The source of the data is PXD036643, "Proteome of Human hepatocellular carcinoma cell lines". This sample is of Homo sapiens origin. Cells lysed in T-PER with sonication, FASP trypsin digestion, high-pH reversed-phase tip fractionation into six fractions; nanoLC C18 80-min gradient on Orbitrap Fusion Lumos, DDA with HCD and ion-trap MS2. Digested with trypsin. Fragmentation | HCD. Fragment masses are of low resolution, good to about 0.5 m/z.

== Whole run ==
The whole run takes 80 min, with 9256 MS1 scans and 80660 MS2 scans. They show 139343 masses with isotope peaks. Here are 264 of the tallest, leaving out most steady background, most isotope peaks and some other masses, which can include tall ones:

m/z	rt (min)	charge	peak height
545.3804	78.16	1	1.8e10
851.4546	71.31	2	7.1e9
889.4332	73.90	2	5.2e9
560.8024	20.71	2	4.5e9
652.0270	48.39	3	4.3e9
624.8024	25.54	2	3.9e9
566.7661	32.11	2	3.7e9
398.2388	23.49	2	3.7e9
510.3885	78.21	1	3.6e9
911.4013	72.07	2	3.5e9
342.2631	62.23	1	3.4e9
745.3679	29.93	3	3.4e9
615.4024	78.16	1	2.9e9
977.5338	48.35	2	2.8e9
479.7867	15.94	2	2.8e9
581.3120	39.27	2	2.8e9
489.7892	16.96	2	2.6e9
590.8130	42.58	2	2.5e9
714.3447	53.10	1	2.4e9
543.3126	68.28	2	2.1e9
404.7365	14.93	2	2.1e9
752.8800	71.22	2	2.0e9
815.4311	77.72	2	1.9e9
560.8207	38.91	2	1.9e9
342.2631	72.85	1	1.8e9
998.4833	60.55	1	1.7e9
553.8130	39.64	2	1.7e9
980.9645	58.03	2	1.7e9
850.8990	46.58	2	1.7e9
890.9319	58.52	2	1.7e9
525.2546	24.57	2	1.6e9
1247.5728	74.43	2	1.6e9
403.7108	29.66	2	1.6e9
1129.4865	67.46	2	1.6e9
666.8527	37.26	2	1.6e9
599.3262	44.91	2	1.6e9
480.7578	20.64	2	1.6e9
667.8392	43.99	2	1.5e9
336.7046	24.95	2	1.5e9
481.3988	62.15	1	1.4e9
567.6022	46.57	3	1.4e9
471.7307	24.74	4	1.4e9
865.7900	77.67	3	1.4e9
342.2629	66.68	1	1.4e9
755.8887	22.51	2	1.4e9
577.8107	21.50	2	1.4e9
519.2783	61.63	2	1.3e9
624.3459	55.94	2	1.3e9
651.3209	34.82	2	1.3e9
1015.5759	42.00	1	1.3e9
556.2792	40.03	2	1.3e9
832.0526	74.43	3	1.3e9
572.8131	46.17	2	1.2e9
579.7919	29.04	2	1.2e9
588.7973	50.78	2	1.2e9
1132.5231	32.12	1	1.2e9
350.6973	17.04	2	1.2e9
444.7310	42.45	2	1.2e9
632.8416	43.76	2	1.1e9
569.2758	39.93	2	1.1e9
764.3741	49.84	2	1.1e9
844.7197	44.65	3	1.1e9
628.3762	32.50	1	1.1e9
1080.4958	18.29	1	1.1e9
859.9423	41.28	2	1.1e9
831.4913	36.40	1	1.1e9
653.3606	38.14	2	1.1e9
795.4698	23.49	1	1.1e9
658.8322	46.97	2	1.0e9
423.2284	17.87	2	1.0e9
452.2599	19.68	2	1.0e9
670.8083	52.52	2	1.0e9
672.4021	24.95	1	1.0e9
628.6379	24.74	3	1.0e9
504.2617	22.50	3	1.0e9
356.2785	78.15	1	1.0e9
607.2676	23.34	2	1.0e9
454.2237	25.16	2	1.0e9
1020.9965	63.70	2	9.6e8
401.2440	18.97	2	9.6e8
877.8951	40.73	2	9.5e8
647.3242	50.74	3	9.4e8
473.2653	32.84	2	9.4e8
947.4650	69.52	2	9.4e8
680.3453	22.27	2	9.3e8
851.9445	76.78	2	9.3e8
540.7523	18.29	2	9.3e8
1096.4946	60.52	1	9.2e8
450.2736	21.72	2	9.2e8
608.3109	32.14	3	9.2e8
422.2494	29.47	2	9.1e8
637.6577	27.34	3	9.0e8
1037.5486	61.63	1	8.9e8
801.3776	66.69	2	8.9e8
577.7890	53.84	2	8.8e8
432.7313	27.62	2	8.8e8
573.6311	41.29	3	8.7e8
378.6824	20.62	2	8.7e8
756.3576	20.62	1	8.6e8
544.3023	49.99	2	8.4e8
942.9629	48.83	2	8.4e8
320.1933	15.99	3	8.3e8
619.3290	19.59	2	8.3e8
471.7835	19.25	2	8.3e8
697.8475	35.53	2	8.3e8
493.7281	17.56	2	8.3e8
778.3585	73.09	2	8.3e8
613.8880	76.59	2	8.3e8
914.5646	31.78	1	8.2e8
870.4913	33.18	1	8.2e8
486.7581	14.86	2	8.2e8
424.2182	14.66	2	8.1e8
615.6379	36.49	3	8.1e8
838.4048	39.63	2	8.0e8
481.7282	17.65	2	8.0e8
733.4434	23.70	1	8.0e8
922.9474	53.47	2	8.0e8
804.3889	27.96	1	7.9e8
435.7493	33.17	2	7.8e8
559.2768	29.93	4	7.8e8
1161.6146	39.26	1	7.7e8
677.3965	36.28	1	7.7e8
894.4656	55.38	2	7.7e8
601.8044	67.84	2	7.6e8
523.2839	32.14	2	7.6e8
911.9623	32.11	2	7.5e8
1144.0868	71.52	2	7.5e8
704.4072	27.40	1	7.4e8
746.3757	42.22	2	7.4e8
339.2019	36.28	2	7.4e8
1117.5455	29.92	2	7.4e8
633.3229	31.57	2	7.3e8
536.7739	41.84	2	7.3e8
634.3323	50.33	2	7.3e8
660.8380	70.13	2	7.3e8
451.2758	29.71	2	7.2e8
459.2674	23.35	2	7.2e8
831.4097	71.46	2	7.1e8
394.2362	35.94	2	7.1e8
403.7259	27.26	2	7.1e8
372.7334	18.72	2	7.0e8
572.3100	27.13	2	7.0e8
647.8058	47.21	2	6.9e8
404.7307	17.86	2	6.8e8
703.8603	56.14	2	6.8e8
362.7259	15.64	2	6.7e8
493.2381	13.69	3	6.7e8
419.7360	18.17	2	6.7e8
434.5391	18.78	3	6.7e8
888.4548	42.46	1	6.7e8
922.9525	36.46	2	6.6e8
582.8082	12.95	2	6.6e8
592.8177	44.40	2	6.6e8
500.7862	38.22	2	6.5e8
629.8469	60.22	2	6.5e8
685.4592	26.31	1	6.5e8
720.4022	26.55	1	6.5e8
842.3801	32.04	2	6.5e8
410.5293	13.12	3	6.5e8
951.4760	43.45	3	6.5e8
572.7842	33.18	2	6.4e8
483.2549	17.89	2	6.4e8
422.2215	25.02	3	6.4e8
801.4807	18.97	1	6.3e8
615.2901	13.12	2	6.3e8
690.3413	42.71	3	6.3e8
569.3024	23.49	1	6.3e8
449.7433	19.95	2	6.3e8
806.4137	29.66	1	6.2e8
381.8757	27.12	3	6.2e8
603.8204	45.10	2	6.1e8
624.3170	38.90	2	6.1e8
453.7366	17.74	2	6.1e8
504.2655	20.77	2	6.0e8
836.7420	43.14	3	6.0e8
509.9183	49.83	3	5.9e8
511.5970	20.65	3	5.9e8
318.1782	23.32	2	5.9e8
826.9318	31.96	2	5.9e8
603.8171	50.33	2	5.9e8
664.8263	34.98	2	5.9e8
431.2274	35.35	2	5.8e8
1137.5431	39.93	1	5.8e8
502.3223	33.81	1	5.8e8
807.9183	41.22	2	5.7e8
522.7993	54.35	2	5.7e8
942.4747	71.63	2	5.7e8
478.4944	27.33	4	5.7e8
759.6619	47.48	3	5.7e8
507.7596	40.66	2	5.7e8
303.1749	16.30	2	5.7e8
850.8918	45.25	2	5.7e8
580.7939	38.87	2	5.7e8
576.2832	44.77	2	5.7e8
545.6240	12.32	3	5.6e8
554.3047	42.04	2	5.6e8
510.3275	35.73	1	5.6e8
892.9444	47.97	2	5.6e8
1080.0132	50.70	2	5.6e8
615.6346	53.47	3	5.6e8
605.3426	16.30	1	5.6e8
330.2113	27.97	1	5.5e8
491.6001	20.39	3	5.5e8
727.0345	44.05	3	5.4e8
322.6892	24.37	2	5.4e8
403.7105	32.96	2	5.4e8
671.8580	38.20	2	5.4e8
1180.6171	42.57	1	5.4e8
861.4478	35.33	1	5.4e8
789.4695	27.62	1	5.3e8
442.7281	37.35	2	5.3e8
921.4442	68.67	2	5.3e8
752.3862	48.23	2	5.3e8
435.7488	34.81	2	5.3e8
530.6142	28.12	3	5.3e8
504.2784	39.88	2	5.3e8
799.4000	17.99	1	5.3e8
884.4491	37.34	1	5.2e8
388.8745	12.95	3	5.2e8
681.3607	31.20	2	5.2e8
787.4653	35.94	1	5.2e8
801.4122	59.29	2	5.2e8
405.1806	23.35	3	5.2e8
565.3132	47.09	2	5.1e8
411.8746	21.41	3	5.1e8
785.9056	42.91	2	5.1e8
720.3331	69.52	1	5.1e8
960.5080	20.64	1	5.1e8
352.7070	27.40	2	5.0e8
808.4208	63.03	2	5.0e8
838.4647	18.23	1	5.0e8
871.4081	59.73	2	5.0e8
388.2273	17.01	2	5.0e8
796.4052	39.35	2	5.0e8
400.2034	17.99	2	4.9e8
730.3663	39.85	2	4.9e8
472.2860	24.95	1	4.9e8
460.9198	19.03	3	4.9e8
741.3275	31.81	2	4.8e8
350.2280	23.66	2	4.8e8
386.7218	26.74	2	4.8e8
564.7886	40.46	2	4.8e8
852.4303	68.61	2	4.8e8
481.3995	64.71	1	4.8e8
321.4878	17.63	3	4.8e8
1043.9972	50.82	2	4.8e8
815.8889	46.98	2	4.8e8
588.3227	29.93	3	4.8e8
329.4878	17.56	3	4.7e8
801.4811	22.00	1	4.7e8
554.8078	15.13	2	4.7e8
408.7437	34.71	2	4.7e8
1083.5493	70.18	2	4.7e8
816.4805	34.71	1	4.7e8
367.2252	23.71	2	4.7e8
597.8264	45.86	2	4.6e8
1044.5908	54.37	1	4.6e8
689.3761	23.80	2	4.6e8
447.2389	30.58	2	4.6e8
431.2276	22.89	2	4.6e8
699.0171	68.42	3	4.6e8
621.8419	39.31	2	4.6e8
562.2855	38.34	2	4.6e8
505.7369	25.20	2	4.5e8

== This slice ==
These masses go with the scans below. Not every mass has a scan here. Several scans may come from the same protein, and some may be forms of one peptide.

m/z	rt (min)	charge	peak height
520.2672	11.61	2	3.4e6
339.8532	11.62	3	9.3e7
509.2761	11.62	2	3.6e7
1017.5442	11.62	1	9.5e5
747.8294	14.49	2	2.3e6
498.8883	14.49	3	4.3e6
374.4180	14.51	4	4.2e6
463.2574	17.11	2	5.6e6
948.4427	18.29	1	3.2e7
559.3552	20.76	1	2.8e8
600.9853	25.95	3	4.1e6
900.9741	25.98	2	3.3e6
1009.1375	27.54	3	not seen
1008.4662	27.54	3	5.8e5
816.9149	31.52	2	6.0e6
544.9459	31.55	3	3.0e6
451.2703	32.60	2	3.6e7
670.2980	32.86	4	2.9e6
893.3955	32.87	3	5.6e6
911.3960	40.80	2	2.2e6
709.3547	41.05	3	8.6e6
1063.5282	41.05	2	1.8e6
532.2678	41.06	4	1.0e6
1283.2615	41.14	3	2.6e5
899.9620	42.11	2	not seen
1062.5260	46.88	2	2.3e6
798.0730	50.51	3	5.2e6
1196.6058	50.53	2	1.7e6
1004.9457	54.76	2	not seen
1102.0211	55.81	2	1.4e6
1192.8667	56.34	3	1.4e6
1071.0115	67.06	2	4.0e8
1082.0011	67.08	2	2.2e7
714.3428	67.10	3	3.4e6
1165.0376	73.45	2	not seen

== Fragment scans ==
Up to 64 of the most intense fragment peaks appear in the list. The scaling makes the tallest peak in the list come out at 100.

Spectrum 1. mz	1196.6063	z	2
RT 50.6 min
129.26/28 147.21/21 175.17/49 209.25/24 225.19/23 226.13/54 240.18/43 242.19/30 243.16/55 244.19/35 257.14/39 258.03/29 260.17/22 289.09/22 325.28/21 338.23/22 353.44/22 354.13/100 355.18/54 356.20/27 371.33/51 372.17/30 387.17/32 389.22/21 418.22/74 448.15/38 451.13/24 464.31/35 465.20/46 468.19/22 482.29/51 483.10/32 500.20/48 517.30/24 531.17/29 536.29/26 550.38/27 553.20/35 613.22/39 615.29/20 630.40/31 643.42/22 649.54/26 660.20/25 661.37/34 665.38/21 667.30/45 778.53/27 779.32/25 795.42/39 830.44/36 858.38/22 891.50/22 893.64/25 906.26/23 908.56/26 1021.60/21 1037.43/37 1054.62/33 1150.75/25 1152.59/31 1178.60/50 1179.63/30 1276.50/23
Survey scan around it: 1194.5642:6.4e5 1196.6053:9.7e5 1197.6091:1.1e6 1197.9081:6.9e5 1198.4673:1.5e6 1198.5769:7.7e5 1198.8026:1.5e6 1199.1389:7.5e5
Top candidate: ENQQIINQIQESHAEIIQEK (fairly confident, 90%)
Labelled peaks:
  147.21 y1
  517.30 y4
  630.40 y5
  830.44 y7
  1054.62 y9
  500.20 b4
  613.22 b5
  226.13 b2-H2O
  354.13 b3-H2O
  482.29 b4-H2O

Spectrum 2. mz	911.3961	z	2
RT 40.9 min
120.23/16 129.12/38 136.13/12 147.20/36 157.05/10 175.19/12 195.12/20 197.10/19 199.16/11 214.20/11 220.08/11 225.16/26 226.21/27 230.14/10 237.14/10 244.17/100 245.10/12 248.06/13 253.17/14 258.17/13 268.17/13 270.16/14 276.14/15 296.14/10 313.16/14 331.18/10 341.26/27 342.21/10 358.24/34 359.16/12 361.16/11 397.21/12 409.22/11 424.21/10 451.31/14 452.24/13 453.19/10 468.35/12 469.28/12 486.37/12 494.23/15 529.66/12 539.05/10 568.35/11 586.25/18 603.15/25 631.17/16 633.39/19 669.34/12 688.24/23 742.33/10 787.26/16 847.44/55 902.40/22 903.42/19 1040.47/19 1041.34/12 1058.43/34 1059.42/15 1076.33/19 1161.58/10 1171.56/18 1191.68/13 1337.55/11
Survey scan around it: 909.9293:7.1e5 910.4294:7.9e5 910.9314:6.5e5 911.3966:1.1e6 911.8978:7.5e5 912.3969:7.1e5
Top candidate: C[Carbamidomethyl]SMDHGVDSSIFQNPK (confident, 99%)
Labelled peaks:
  147.20 y1
  244.17 y2
  358.24 y3
  486.37 y4
  633.39 y5
  1191.68 y11
  248.06 b2
  494.23 b4
  631.17 b5
  688.24 b6
  787.26 b7
  1076.33 b10
  129.12 y1-H2O
  226.21 y2-H2O
  341.26 y3-NH3
  468.35 y4-H2O
  469.28 y4-NH3
  230.14 b2-H2O
  361.16 b3-H2O
  1058.43 b10-H2O
  1171.56 b11-H2O
  220.08 a2
  603.15 a5
  120.23 F immonium
  359.16 y3 M+1
  1059.42 b10-H2O M+1

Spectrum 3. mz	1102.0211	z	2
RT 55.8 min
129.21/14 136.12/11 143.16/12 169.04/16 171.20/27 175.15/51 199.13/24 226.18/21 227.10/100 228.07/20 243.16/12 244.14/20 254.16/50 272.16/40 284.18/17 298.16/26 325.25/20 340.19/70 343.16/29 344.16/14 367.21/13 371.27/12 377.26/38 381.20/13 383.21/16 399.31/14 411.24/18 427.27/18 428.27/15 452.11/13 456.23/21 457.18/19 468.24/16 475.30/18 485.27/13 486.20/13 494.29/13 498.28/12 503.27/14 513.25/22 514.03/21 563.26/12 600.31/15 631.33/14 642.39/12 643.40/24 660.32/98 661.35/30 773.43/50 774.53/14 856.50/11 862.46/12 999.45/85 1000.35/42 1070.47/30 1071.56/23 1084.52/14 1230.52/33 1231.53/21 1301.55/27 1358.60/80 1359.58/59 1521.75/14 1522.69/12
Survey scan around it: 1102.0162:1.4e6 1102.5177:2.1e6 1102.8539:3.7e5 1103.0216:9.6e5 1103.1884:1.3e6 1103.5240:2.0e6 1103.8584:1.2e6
Top candidate: VATAPELYGAC[Carbamidomethyl]APELPGESDR (confident, 99%)
Labelled peaks:
  175.15 y1
  377.26 y3
  563.26 y5
  660.32 y6
  773.43 y7
  999.45 y9
  1070.47 y10
  1230.52 y11
  1301.55 y12
  1358.60 y13
  1521.75 y14
  171.20 b2
  272.16 b3
  343.16 b4
  254.16 b3-H2O
  325.25 b4-H2O
  143.16 a2
  244.14 a3
  136.12 Y immonium
  661.35 y6 M+1
  774.53 y7 M+1
  1000.35 y9 M+1
  1071.56 y10 M+1
  1231.53 y11 M+1
  1359.58 y13 M+1
  1522.69 y14 M+1

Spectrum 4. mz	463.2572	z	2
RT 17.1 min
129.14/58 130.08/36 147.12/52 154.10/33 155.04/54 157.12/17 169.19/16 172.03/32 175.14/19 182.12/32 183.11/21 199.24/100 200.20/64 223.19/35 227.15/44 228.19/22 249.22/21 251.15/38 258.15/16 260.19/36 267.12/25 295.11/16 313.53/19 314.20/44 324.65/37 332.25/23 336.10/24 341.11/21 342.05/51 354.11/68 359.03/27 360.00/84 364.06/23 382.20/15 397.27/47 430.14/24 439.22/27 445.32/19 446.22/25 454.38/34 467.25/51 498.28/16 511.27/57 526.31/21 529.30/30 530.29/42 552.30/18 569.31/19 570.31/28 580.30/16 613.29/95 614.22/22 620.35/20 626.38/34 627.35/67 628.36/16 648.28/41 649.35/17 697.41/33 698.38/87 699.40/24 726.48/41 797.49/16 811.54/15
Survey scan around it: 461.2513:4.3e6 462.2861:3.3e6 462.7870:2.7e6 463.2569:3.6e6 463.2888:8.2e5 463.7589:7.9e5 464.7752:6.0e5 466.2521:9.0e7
Top candidate: QALSEHLK (confident, 99%)
Labelled peaks:
  147.12 y1
  260.19 y2
  397.27 y3
  526.31 y4
  613.29 y5
  726.48 y6
  797.49 y7
  529.30 b5
  129.14 y1-H2O
  182.12 b2-H2O
  295.11 b3-H2O
  382.20 b4-H2O
  511.27 b5-H2O
  648.28 b6-H2O
  172.03 a2
  454.38 parent-H2O^2+
  614.22 y5 M+1

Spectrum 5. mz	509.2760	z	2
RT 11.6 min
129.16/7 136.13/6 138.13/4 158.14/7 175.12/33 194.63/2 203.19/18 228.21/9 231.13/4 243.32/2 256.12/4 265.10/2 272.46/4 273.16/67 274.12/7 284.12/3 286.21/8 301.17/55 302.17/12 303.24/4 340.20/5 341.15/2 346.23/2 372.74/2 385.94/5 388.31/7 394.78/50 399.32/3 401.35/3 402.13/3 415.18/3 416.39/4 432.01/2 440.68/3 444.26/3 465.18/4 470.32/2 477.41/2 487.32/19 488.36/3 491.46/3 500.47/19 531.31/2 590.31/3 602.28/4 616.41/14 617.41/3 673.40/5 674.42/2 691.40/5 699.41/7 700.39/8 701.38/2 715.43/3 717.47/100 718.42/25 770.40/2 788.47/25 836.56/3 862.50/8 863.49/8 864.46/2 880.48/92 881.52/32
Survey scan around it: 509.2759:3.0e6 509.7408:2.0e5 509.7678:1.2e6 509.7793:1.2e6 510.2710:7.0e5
Top candidate: HYTEAIKR (confident, 99%)
Labelled peaks:
  175.12 y1
  303.24 y2
  416.39 y3
  487.32 y4
  616.41 y5
  717.47 y6
  880.48 y7
  301.17 b2
  531.31 b4
  602.28 b5
  715.43 b6
  158.14 y1-NH3
  286.21 y2-NH3
  399.32 y3-NH3
  470.32 y4-NH3
  699.41 y6-H2O
  700.39 y6-NH3
  862.50 y7-H2O
  863.49 y7-NH3
  273.16 a2
  500.47 parent-H2O^2+
  136.13 Y immonium
  488.36 y4 M+1
  617.41 y5 M+1
  701.38 y6-NH3 M+1
  718.42 y6 M+1
  864.46 y7-NH3 M+1
  881.52 y7 M+1

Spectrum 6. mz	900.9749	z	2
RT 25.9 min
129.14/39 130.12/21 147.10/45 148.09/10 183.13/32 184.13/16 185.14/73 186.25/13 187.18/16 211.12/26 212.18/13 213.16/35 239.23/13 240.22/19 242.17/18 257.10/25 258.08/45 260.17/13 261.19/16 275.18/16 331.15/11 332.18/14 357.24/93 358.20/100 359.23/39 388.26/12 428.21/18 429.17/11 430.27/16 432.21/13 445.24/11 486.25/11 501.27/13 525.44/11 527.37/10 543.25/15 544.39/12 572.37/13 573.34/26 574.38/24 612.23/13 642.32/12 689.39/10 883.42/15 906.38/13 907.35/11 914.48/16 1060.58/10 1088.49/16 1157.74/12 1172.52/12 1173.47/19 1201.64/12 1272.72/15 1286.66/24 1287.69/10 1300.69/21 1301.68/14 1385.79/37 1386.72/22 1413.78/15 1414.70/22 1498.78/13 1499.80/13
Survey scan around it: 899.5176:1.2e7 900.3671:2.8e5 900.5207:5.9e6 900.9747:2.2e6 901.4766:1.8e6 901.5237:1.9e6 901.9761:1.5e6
Top candidate: LVSSQEQDREQLIQK (confident, 99%)
Labelled peaks:
  147.10 y1
  275.18 y2
  388.26 y3
  501.27 y4
  914.48 y7
  1157.74 y9
  1286.66 y10
  1414.70 y11
  213.16 b2
  1172.52 b10
  1300.69 b11
  1413.78 b12
  129.14 y1-H2O
  257.10 y2-H2O
  185.14 a2
  1498.78 a13
  1287.69 y10 M+1
  1301.68 b11 M+1

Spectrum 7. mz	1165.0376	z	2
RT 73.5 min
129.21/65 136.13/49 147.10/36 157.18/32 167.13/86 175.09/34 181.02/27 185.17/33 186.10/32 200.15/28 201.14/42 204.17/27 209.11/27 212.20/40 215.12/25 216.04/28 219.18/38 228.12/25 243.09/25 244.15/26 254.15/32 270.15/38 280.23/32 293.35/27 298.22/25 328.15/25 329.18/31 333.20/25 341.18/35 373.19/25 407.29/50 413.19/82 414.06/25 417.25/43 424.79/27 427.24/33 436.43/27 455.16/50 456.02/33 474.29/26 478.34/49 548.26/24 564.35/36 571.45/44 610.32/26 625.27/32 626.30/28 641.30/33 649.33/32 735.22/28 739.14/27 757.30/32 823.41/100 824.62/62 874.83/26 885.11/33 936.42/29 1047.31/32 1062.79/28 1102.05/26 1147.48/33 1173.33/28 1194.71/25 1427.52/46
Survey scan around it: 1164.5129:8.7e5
Top candidate: SSPSLDSGDSDSEELPTFAFLK (fairly confident, 90%)
Labelled peaks:
  407.29 y3
  478.34 y4
  625.27 y5
  823.41 y7
  1194.71 y10
  641.30 y11^2+
  175.09 b2
  129.21 y1-H2O
  243.09 y2-NH3
  254.15 b3-H2O
  341.18 b4-H2O
  244.15 a3
  147.10 y1 or a2

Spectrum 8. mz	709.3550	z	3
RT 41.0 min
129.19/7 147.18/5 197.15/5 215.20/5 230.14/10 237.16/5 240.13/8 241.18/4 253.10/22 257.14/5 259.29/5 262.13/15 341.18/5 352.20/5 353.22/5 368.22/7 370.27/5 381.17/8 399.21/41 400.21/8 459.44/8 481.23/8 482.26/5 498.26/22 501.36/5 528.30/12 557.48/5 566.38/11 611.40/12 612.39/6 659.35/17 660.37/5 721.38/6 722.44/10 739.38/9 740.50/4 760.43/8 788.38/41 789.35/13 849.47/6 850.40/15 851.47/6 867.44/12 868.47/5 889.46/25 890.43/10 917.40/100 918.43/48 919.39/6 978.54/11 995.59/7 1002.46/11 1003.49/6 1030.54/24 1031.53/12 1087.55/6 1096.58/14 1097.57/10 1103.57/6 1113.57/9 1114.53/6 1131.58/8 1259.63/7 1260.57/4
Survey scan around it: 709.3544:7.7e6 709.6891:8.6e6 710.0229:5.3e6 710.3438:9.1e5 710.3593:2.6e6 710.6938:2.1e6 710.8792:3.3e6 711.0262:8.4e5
Top candidate: LREEMEEITQQQLVHDK (confident, 99%)
Labelled peaks:
  147.18 y1
  262.13 y2
  498.26 y4
  611.40 y5
  739.38 y6
  370.27 y6^2+
  867.44 y7
  995.59 y8
  1096.58 y9
  528.30 b4
  659.35 b5
  788.38 b6
  917.40 b7
  459.44 b7^2+
  1030.54 b8
  1131.58 b9
  566.38 b9^2+
  1259.63 b10
  129.19 y1-H2O
  481.23 y4-NH3
  721.38 y6-H2O
  722.44 y6-NH3
  849.47 y7-H2O
  850.40 y7-NH3
  978.54 y8-NH3
  253.10 b2-NH3
  1113.57 b9-H2O
  760.43 a6
  889.46 a7
  399.21 y3 or b3
  612.39 y5 M+1
  660.37 b5 M+1
  740.50 y6 M+1
  789.35 b6 M+1
  851.47 y7-NH3 M+1
  868.47 y7 M+1
  918.43 b7 M+1
  1031.53 b8 M+1
  1097.57 y9 M+1
  1260.57 b10 M+1

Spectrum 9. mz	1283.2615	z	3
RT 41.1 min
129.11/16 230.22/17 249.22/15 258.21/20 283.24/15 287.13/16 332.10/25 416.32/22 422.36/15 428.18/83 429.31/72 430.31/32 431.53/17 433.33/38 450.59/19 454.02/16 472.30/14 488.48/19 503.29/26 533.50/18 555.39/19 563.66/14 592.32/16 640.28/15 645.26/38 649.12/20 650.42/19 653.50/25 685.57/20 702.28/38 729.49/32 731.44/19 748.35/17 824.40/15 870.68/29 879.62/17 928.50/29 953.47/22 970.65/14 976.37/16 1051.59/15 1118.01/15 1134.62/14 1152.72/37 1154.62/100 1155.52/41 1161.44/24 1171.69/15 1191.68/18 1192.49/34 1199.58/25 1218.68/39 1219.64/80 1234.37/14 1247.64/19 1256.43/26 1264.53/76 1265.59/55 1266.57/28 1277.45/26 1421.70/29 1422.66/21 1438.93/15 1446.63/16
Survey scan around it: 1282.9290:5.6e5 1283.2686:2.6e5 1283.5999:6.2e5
Top candidate: FEDYLREPAQGDLGC[Carbamidomethyl]GSPPHRPPAPSSPEGPDTGQK at M+1 (fairly confident, 90%)
Labelled peaks:
  332.10 y3
  433.33 y4
  645.26 y6
  702.28 y7
  928.50 y9
  1199.58 y12
  879.62 y17^2+
  976.37 y19^2+
  1152.72 y33^3+
  555.39 b4
  824.40 b6
  953.47 b7
  1421.70 b12
  1192.49 b21^2+
  129.11 y1-H2O
  258.21 y2-NH3
  1446.63 y15-H2O
  1438.93 y29-H2O^2+
  650.42 b5-H2O
  249.22 a2
  640.28 a5
  416.32 y8^2+ or y4-NH3
  1234.37 b35^3+ or y35^3+
  1422.66 b12 M+1

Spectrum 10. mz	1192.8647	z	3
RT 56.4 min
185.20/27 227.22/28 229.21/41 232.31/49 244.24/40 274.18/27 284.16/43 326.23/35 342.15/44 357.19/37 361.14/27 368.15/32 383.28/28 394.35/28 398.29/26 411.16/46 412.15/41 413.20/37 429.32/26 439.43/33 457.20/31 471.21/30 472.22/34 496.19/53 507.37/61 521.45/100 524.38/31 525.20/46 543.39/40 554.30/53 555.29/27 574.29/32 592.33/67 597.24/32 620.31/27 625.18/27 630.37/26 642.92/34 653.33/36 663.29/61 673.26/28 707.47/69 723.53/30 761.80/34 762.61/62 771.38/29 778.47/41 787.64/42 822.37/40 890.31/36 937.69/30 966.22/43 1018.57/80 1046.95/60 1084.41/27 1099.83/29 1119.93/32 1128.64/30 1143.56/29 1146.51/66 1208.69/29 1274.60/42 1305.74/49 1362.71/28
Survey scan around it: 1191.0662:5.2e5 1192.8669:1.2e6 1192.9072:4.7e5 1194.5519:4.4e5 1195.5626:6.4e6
Top candidate: DQSPPEDSGESEADLEC[Carbamidomethyl]SFAAIHSPAPPPDPAPR at M+3 (doubtful, 30%)
Labelled peaks:
  620.31 y12^2+
  673.26 y19^3+
  244.24 b2
  525.20 b5
  1084.41 y11-NH3

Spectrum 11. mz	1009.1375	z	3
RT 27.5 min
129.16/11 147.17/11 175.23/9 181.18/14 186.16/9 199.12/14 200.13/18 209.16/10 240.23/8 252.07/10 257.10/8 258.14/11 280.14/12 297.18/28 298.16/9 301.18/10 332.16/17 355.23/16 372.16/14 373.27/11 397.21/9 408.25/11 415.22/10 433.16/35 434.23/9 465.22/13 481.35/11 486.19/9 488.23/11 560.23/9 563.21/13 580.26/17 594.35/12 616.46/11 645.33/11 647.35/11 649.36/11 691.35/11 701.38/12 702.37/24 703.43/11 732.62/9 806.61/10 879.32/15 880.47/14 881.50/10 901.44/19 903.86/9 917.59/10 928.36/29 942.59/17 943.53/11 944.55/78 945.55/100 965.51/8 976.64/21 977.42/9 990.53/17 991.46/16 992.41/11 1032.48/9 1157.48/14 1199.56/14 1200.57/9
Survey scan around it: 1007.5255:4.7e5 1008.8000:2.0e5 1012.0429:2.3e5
Top candidate: EPAQGDLGC[Carbamidomethyl]GSPPHRPPAPSSPEGPDTGQK at M+2 (fairly confident, 90%)
Labelled peaks:
  147.17 y1
  332.16 y3
  433.16 y4
  645.33 y6
  702.37 y7
  1199.56 y12
  879.32 y17^2+
  976.64 y19^2+
  1157.48 y23^2+
  257.10 y2-H2O
  258.14 y2-NH3
  415.22 y4-H2O
  280.14 b3-H2O
  580.26 b6-H2O
  199.12 a2
  928.36 b9 or y9
  434.23 y4 M+1
  703.43 y7 M+1
  1200.57 y12 M+1

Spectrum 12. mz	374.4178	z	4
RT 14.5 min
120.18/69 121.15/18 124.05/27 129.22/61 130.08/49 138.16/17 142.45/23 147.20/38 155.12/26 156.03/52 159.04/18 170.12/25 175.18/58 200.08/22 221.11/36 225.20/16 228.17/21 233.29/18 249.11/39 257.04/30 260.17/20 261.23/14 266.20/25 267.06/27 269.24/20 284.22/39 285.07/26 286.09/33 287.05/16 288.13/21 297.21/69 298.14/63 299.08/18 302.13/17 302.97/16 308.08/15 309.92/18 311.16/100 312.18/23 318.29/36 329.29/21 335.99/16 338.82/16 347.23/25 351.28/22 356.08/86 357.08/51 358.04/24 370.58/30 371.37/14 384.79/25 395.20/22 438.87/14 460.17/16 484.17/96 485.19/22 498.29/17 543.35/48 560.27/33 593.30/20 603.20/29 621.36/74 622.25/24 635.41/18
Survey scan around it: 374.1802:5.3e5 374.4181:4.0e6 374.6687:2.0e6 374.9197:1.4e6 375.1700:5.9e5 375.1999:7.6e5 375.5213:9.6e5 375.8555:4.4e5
Top candidate: HC[Carbamidomethyl]ADHFLNSEHK (confident, 99%)
Labelled peaks:
  147.20 y1
  284.22 y2
  484.17 b4
  621.36 b5
  311.16 b5^2+
  384.79 b6^2+
  498.29 b8^2+
  266.20 y2-H2O
  395.20 y3-H2O
  603.20 b5-H2O
  593.30 a5
  120.18 F immonium
  485.19 b4 M+1
  622.25 b5 M+1

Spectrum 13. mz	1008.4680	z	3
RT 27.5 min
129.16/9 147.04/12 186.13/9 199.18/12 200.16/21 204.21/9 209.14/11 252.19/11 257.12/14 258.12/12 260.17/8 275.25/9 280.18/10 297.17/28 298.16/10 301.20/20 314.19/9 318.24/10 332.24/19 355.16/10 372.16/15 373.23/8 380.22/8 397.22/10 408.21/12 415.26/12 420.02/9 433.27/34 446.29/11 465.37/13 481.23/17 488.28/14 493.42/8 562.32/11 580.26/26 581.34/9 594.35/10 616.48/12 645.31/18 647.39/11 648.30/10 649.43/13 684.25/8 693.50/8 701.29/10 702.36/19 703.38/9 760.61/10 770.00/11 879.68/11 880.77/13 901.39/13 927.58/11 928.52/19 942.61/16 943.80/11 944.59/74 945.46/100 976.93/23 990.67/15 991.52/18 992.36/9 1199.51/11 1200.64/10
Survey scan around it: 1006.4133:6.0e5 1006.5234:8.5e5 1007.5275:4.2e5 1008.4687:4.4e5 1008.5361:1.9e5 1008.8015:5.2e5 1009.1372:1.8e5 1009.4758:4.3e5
Top candidate: EPAQGDLGC[Carbamidomethyl]GSPPHRPPAPSSPEGPDTGQK (fairly confident, 90%)
Labelled peaks:
  147.04 y1
  275.25 y2
  332.24 y3
  433.27 y4
  645.31 y6
  702.36 y7
  1199.51 y12
  879.68 y17^2+
  129.16 y1-H2O
  314.19 y3-H2O
  415.26 y4-H2O
  209.14 b2-H2O
  280.18 b3-H2O
  408.21 b4-H2O
  580.26 b6-H2O
  199.18 a2
  581.34 b6-H2O M+1
  703.38 y7 M+1
  1200.64 y12 M+1

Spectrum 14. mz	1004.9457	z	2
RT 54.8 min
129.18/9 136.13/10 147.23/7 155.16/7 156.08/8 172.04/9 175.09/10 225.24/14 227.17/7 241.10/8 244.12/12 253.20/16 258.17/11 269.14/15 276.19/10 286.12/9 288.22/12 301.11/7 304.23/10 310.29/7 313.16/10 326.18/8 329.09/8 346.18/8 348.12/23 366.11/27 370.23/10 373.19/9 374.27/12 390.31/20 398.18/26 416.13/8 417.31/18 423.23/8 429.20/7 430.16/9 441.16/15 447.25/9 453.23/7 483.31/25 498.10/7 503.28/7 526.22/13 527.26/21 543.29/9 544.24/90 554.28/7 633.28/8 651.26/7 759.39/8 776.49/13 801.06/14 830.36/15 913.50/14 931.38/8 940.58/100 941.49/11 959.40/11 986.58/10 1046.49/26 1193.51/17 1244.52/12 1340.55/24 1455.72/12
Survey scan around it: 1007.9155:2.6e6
Top candidate: LDHSTDFFSEAFEHNGR (fairly confident, 90%)
Labelled peaks:
  175.09 y1
  346.18 y3
  483.31 y4
  759.39 y6
  830.36 y7
  959.40 y8
  1046.49 y9
  1193.51 y10
  1340.55 y11
  1455.72 y12
  366.11 b3
  453.23 b4
  554.28 b5
  329.09 y3-NH3
  348.12 b3-H2O
  651.26 b6-H2O
  526.22 a5

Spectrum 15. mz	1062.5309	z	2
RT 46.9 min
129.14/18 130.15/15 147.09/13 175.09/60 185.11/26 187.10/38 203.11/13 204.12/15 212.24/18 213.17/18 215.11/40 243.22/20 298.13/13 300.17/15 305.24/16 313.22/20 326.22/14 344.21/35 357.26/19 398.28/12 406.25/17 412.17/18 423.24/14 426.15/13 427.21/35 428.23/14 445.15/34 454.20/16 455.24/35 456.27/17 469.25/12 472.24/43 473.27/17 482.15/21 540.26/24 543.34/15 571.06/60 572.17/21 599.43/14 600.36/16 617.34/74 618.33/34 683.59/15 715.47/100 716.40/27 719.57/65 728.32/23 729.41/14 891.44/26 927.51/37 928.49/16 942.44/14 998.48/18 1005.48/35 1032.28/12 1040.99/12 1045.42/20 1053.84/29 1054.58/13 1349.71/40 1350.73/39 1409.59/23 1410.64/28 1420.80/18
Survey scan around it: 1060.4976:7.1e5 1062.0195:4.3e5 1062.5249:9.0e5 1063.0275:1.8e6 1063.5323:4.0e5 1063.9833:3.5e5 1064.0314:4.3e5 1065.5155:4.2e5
Top candidate: DVETLEAPEGRPDSGVPSLR (confident, 99%)
Labelled peaks:
  175.09 y1
  472.24 y4
  715.47 y7
  927.51 y9
  571.06 y11^2+
  719.57 y14^2+
  891.44 y17^2+
  1005.48 y19^2+
  215.11 b2
  344.21 b3
  445.15 b4
  599.43 b11^2+
  1409.59 b13
  357.26 y3-H2O
  454.20 y4-H2O
  455.24 y4-NH3
  326.22 b3-H2O
  427.21 b4-H2O
  540.26 b5-H2O
  187.10 a2
  1053.84 parent-H2O^2+
  428.23 b4-H2O M+1
  473.27 y4 M+1
  716.40 y7 M+1
  928.49 y9 M+1

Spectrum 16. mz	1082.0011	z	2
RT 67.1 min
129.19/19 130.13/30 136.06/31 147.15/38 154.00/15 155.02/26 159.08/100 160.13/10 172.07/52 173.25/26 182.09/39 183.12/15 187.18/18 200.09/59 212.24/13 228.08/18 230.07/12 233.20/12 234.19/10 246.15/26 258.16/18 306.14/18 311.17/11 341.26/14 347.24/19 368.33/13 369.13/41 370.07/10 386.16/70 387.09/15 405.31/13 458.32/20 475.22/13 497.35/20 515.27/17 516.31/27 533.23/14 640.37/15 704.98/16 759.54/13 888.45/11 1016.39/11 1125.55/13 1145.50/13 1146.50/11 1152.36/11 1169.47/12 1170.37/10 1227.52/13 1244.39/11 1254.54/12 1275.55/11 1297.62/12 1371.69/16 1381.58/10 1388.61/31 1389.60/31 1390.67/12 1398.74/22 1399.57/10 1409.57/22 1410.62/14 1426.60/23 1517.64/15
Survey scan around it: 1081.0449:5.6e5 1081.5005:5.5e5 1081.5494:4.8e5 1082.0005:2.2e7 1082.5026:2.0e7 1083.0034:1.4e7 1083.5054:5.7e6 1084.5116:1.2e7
Top candidate: QAWFIENEEQEYVQTVK and a sodium ion in place of a proton (+21.982 Da), position not fixed by the fragments (fairly confident, 90%)
Labelled peaks:
  147.15 y1
  246.15 y2
  347.24 y3
  475.22 y4
  888.45 y7
  1016.39 y8
  1145.50 y9
  1388.61 y11
  1517.64 y12
  759.54 y12^2+
  200.09 b2
  386.16 b3
  533.23 b4
  1275.55 b10
  1426.60 b11
  228.08 y2-H2O
  458.32 y4-NH3
  182.09 b2-H2O
  369.13 b3-NH3
  515.27 b4-H2O
  516.31 b4-NH3
  1409.57 b11-NH3
  172.07 a2
  136.06 Y immonium
  159.08 W immonium
  370.07 b3-NH3 M+1
  387.09 b3 M+1
  1146.50 y9 M+1
  1389.60 y11 M+1
  1410.62 b11-NH3 M+1

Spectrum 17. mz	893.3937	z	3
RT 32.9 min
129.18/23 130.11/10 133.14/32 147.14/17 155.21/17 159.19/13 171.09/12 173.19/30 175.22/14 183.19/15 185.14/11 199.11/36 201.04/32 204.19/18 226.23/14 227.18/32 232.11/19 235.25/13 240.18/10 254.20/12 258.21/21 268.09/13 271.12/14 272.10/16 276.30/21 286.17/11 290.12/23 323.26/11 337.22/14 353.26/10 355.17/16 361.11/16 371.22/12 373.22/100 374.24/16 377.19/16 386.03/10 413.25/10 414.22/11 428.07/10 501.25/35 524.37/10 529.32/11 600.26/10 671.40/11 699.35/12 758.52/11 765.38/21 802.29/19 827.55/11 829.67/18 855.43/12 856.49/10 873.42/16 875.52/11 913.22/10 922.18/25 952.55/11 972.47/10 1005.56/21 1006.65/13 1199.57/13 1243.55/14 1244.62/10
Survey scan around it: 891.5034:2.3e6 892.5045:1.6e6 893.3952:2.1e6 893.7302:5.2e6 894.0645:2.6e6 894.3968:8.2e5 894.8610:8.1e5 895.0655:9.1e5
Top candidate: EAAC[Carbamidomethyl]ESSTPSWASDHNYNAVKPEK (confident, 99%)
Labelled peaks:
  147.14 y1
  276.30 y2
  373.22 y3
  501.25 y4
  671.40 y6
  1199.57 y10
  873.42 y15^2+
  922.18 y16^2+
  972.47 y17^2+
  201.04 b2
  272.10 b3
  355.17 y3-H2O
  254.20 b3-H2O
  414.22 b4-H2O
  173.19 a2
  600.26 y5 or y10^2+
  159.19 W immonium
  374.24 y3 M+1

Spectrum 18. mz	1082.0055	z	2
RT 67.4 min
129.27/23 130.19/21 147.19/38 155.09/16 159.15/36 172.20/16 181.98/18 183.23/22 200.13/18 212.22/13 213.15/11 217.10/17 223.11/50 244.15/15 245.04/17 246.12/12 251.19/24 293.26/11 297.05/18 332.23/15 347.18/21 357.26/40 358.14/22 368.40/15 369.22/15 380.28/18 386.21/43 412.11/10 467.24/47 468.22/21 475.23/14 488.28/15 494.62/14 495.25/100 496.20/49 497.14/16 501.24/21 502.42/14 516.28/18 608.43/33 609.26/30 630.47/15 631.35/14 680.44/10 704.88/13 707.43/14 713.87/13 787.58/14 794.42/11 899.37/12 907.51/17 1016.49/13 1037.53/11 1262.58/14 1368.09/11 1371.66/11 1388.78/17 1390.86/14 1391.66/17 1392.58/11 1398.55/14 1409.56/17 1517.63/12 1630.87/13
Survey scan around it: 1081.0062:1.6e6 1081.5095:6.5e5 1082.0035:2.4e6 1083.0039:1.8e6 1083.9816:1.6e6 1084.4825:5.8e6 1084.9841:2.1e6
The same precursor as scan 16 and at about the same time. Recurring here: scan 16's b2, b3, y1, y3, y4, y8, y11 and y12.
Top candidate: QAWFIENEEQEYVQTVK with a sodium ion in place of a proton (+21.982 Da) (unlocalised) (fairly confident, 90%)
Labelled peaks:
  147.19 y1
  347.18 y3
  475.23 y4
  1016.49 y8
  1388.78 y11
  1517.63 y12
  1630.87 y13
  200.13 b2
  386.21 b3
  129.27 y1-H2O
  1371.66 y11-NH3
  181.98 b2-H2O
  183.23 b2-NH3
  368.40 b3-H2O
  369.22 b3-NH3
  516.28 b4-NH3
  1409.56 b11-NH3
  172.20 a2
  159.15 W immonium

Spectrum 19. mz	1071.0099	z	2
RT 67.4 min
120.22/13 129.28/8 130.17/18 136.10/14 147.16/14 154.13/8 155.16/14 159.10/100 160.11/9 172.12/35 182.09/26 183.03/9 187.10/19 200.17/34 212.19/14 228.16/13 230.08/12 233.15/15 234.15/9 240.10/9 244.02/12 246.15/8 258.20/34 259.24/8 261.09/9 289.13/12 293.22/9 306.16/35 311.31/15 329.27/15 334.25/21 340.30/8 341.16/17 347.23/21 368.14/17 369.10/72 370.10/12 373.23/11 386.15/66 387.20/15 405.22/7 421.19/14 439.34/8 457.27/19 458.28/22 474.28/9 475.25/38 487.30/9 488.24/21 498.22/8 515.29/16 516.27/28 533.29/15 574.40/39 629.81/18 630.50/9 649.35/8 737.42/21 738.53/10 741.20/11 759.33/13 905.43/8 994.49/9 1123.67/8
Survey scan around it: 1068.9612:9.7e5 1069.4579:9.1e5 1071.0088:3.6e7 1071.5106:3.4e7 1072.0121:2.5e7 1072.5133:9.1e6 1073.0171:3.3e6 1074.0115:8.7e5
Compared with scan 16, this peptide measures about 21.98 Da lighter. Shared peaks include scan 16's b2, b3, b4, y1, y2, y3 and y4. Shifted by that mass: scan 16's y8 to 994.49, y9 to 1123.67.
Top candidate: QAWFIENEEQEYVQTVK (confident, 99%)
Labelled peaks:
  147.16 y1
  246.15 y2
  347.23 y3
  475.25 y4
  574.40 y5
  737.42 y6
  994.49 y8
  498.22 y8^2+
  1123.67 y9
  200.17 b2
  386.15 b3
  533.29 b4
  129.28 y1-H2O
  228.16 y2-H2O
  329.27 y3-H2O
  457.27 y4-H2O
  458.28 y4-NH3
  182.09 b2-H2O
  368.14 b3-H2O
  369.10 b3-NH3
  515.29 b4-H2O
  516.27 b4-NH3
  172.12 a2
  120.22 F immonium
  136.10 Y immonium
  159.10 W immonium
  370.10 b3-NH3 M+1
  387.20 b3 M+1
  738.53 y6 M+1

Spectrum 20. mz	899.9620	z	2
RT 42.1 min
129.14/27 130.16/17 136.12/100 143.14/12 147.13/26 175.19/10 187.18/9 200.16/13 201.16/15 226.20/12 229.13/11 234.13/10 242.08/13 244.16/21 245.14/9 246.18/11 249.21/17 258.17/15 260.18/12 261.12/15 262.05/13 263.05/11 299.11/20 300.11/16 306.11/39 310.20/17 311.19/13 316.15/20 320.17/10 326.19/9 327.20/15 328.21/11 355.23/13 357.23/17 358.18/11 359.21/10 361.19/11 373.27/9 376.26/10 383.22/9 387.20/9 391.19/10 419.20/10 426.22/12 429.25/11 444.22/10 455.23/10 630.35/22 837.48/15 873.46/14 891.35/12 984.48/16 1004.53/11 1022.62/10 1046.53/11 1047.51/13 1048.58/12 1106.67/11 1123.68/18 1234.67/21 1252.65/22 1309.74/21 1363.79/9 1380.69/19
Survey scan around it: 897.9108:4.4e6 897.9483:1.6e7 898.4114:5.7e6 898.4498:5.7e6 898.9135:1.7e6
Top candidate: AAYLQETGKPLDETLK with a sodium ion in place of a proton (+21.982 Da) (unlocalised) (fairly confident, 90%)
Labelled peaks:
  147.13 y1
  260.18 y2
  361.19 y3
  837.48 y7
  1022.62 y9
  1123.68 y10
  1252.65 y11
  1380.69 y12
  143.14 b2
  306.11 b3
  419.20 b4
  1309.74 b12
  129.14 y1-H2O
  1004.53 y9-H2O
  1234.67 y11-H2O
  391.19 a4
  136.12 Y immonium

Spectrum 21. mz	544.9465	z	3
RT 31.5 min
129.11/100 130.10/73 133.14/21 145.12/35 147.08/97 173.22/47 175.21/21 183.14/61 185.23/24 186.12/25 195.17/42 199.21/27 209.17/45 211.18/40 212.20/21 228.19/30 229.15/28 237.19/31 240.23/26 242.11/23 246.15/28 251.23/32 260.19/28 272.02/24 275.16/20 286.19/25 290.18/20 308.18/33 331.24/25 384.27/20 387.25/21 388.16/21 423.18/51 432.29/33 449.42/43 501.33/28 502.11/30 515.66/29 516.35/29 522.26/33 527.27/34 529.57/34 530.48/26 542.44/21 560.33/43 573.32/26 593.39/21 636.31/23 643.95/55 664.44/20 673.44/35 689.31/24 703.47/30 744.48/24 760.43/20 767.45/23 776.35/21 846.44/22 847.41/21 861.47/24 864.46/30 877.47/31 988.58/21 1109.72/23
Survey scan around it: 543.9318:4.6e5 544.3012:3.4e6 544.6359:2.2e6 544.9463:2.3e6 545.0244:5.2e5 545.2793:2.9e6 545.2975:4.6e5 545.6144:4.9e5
Top candidate: LNC[Carbamidomethyl]EKDEAIQTALK (confident, 99%)
Labelled peaks:
  147.08 y1
  260.19 y2
  331.24 y3
  432.29 y4
  560.33 y5
  673.44 y6
  744.48 y7
  988.58 y9
  703.47 y12^2+
  228.19 b2
  388.16 b3
  129.11 y1-H2O
  242.11 y2-H2O
  760.43 b6 or y13^2+

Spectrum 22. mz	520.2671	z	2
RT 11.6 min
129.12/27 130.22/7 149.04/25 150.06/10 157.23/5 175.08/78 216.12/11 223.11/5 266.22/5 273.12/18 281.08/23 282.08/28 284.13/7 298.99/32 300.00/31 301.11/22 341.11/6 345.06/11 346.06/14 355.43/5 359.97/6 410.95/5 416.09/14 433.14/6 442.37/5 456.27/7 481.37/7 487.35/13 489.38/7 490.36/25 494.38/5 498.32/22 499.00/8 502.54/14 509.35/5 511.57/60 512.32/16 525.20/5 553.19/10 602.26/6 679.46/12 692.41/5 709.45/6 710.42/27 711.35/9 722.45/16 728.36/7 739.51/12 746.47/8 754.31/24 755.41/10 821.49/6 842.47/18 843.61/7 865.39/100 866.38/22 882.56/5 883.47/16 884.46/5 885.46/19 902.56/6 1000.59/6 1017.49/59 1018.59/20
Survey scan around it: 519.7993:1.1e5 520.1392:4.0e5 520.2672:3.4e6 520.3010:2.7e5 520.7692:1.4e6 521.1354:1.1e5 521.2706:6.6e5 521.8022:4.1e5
Compared with scan 5, this peptide measures about 21.98 Da heavier. The peaks in common include scan 5's y1, y3 and y4. Moved by the same mass: that scan's b4 to 553.19, y6 to 739.51, y7 to 902.56.
Top candidate: HYTEAIKR with a sodium ion in place of a proton (+21.982 Da) (unlocalised) (fairly confident, 90%)
Labelled peaks:
  175.08 y1
  416.09 y3
  487.35 y4
  739.51 y6
  902.56 y7
  553.19 b4
  865.39 b7
  157.23 y1-H2O
  722.45 y6-NH3
  885.46 y7-NH3
  273.12 a2
  525.20 a4
  511.57 parent-H2O^2+
  866.38 b7 M+1

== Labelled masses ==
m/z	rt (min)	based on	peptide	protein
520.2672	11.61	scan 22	HYTEAIKR, carrying a sodium ion in place of a proton (+21.982 Da) at an undetermined site	STIP1
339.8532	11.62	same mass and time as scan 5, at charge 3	HYTEAIKR	STIP1
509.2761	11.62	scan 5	HYTEAIKR	STIP1
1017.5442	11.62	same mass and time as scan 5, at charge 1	HYTEAIKR	STIP1
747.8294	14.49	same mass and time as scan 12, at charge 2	HC[Carbamidomethyl]ADHFLNSEHK	MTOR
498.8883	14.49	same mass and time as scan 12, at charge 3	HC[Carbamidomethyl]ADHFLNSEHK	MTOR
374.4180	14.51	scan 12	HC[Carbamidomethyl]ADHFLNSEHK	MTOR
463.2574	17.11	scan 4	QALSEHLK	STIP1
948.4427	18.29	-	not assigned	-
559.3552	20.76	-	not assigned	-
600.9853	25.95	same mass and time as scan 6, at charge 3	LVSSQEQDREQLIQK	RB1CC1
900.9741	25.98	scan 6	LVSSQEQDREQLIQK	RB1CC1
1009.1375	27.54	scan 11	EPAQGDLGC[Carbamidomethyl]GSPPHRPPAPSSPEGPDTGQK at M+2	OXR1
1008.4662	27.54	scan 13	EPAQGDLGC[Carbamidomethyl]GSPPHRPPAPSSPEGPDTGQK	OXR1
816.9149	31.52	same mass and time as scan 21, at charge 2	LNC[Carbamidomethyl]EKDEAIQTALK	RB1CC1
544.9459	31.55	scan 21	LNC[Carbamidomethyl]EKDEAIQTALK	RB1CC1
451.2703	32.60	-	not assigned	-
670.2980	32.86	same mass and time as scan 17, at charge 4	EAAC[Carbamidomethyl]ESSTPSWASDHNYNAVKPEK	DIDO1
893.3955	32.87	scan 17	EAAC[Carbamidomethyl]ESSTPSWASDHNYNAVKPEK	DIDO1
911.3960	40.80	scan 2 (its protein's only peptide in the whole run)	C[Carbamidomethyl]SMDHGVDSSIFQNPK	ASCC1 (rests on one peptide)
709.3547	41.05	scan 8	LREEMEEITQQQLVHDK	MTOR
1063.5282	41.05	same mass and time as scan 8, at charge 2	LREEMEEITQQQLVHDK	MTOR
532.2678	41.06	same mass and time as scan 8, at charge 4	LREEMEEITQQQLVHDK	MTOR
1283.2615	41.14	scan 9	FEDYLREPAQGDLGC[Carbamidomethyl]GSPPHRPPAPSSPEGPDTGQK at M+1	OXR1
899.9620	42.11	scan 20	AAYLQETGKPLDETLK and a sodium ion in place of a proton (+21.982 Da), position not fixed by the fragments	ANXA1
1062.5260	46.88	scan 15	DVETLEAPEGRPDSGVPSLR	IRGQ
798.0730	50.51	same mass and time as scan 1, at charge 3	ENQQIINQIQESHAEIIQEK	RB1CC1
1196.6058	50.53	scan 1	ENQQIINQIQESHAEIIQEK	RB1CC1
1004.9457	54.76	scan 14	LDHSTDFFSEAFEHNGR	GBE1
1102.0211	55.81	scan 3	VATAPELYGAC[Carbamidomethyl]APELPGESDR	RB1CC1
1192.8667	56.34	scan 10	DQSPPEDSGESEADLEC[Carbamidomethyl]SFAAIHSPAPPPDPAPR at M+3 (only a guess)	WDR62, if the peptide is right
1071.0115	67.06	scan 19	QAWFIENEEQEYVQTVK	ANXA1
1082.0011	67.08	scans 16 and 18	QAWFIENEEQEYVQTVK and a sodium ion in place of a proton (+21.982 Da), position not fixed by the fragments	ANXA1
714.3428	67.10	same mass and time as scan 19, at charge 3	QAWFIENEEQEYVQTVK	ANXA1
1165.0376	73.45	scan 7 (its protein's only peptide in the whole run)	SSPSLDSGDSDSEELPTFAFLK	EME1 (rests on one peptide)

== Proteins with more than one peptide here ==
- Scans 1, 3, 6 and 21: 4 peptides of RB1-inducible coiled-coil protein 1 (RB1CC1, Q8TDY2). These scans cover residues 1020-1039, 1219-1247 and 1403-1423 of its 1594 residues.
- Scans 4, 5 and 22: 2 peptides of Stress-induced-phosphoprotein 1 (STIP1, P31948). These scans cover residues 382-389 and 516-523 of its 543 residues.
- Scans 8 and 12: 2 peptides of Serine/threonine-protein kinase mTOR (MTOR, P42345). These scans cover residues 282-298 and 605-616 of its 2549 residues.
- Scans 9, 11 and 13: 2 peptides of Isoform 2 of Oxidation resistance protein 1 (OXR1, Q8N573-2). These scans cover residues 36-71 of its 839 residues.
- Scans 16, 18, 19 and 20: 2 peptides of Annexin A1 (ANXA1, P04083). These scans cover residues 10-26 and 82-97 of its 346 residues.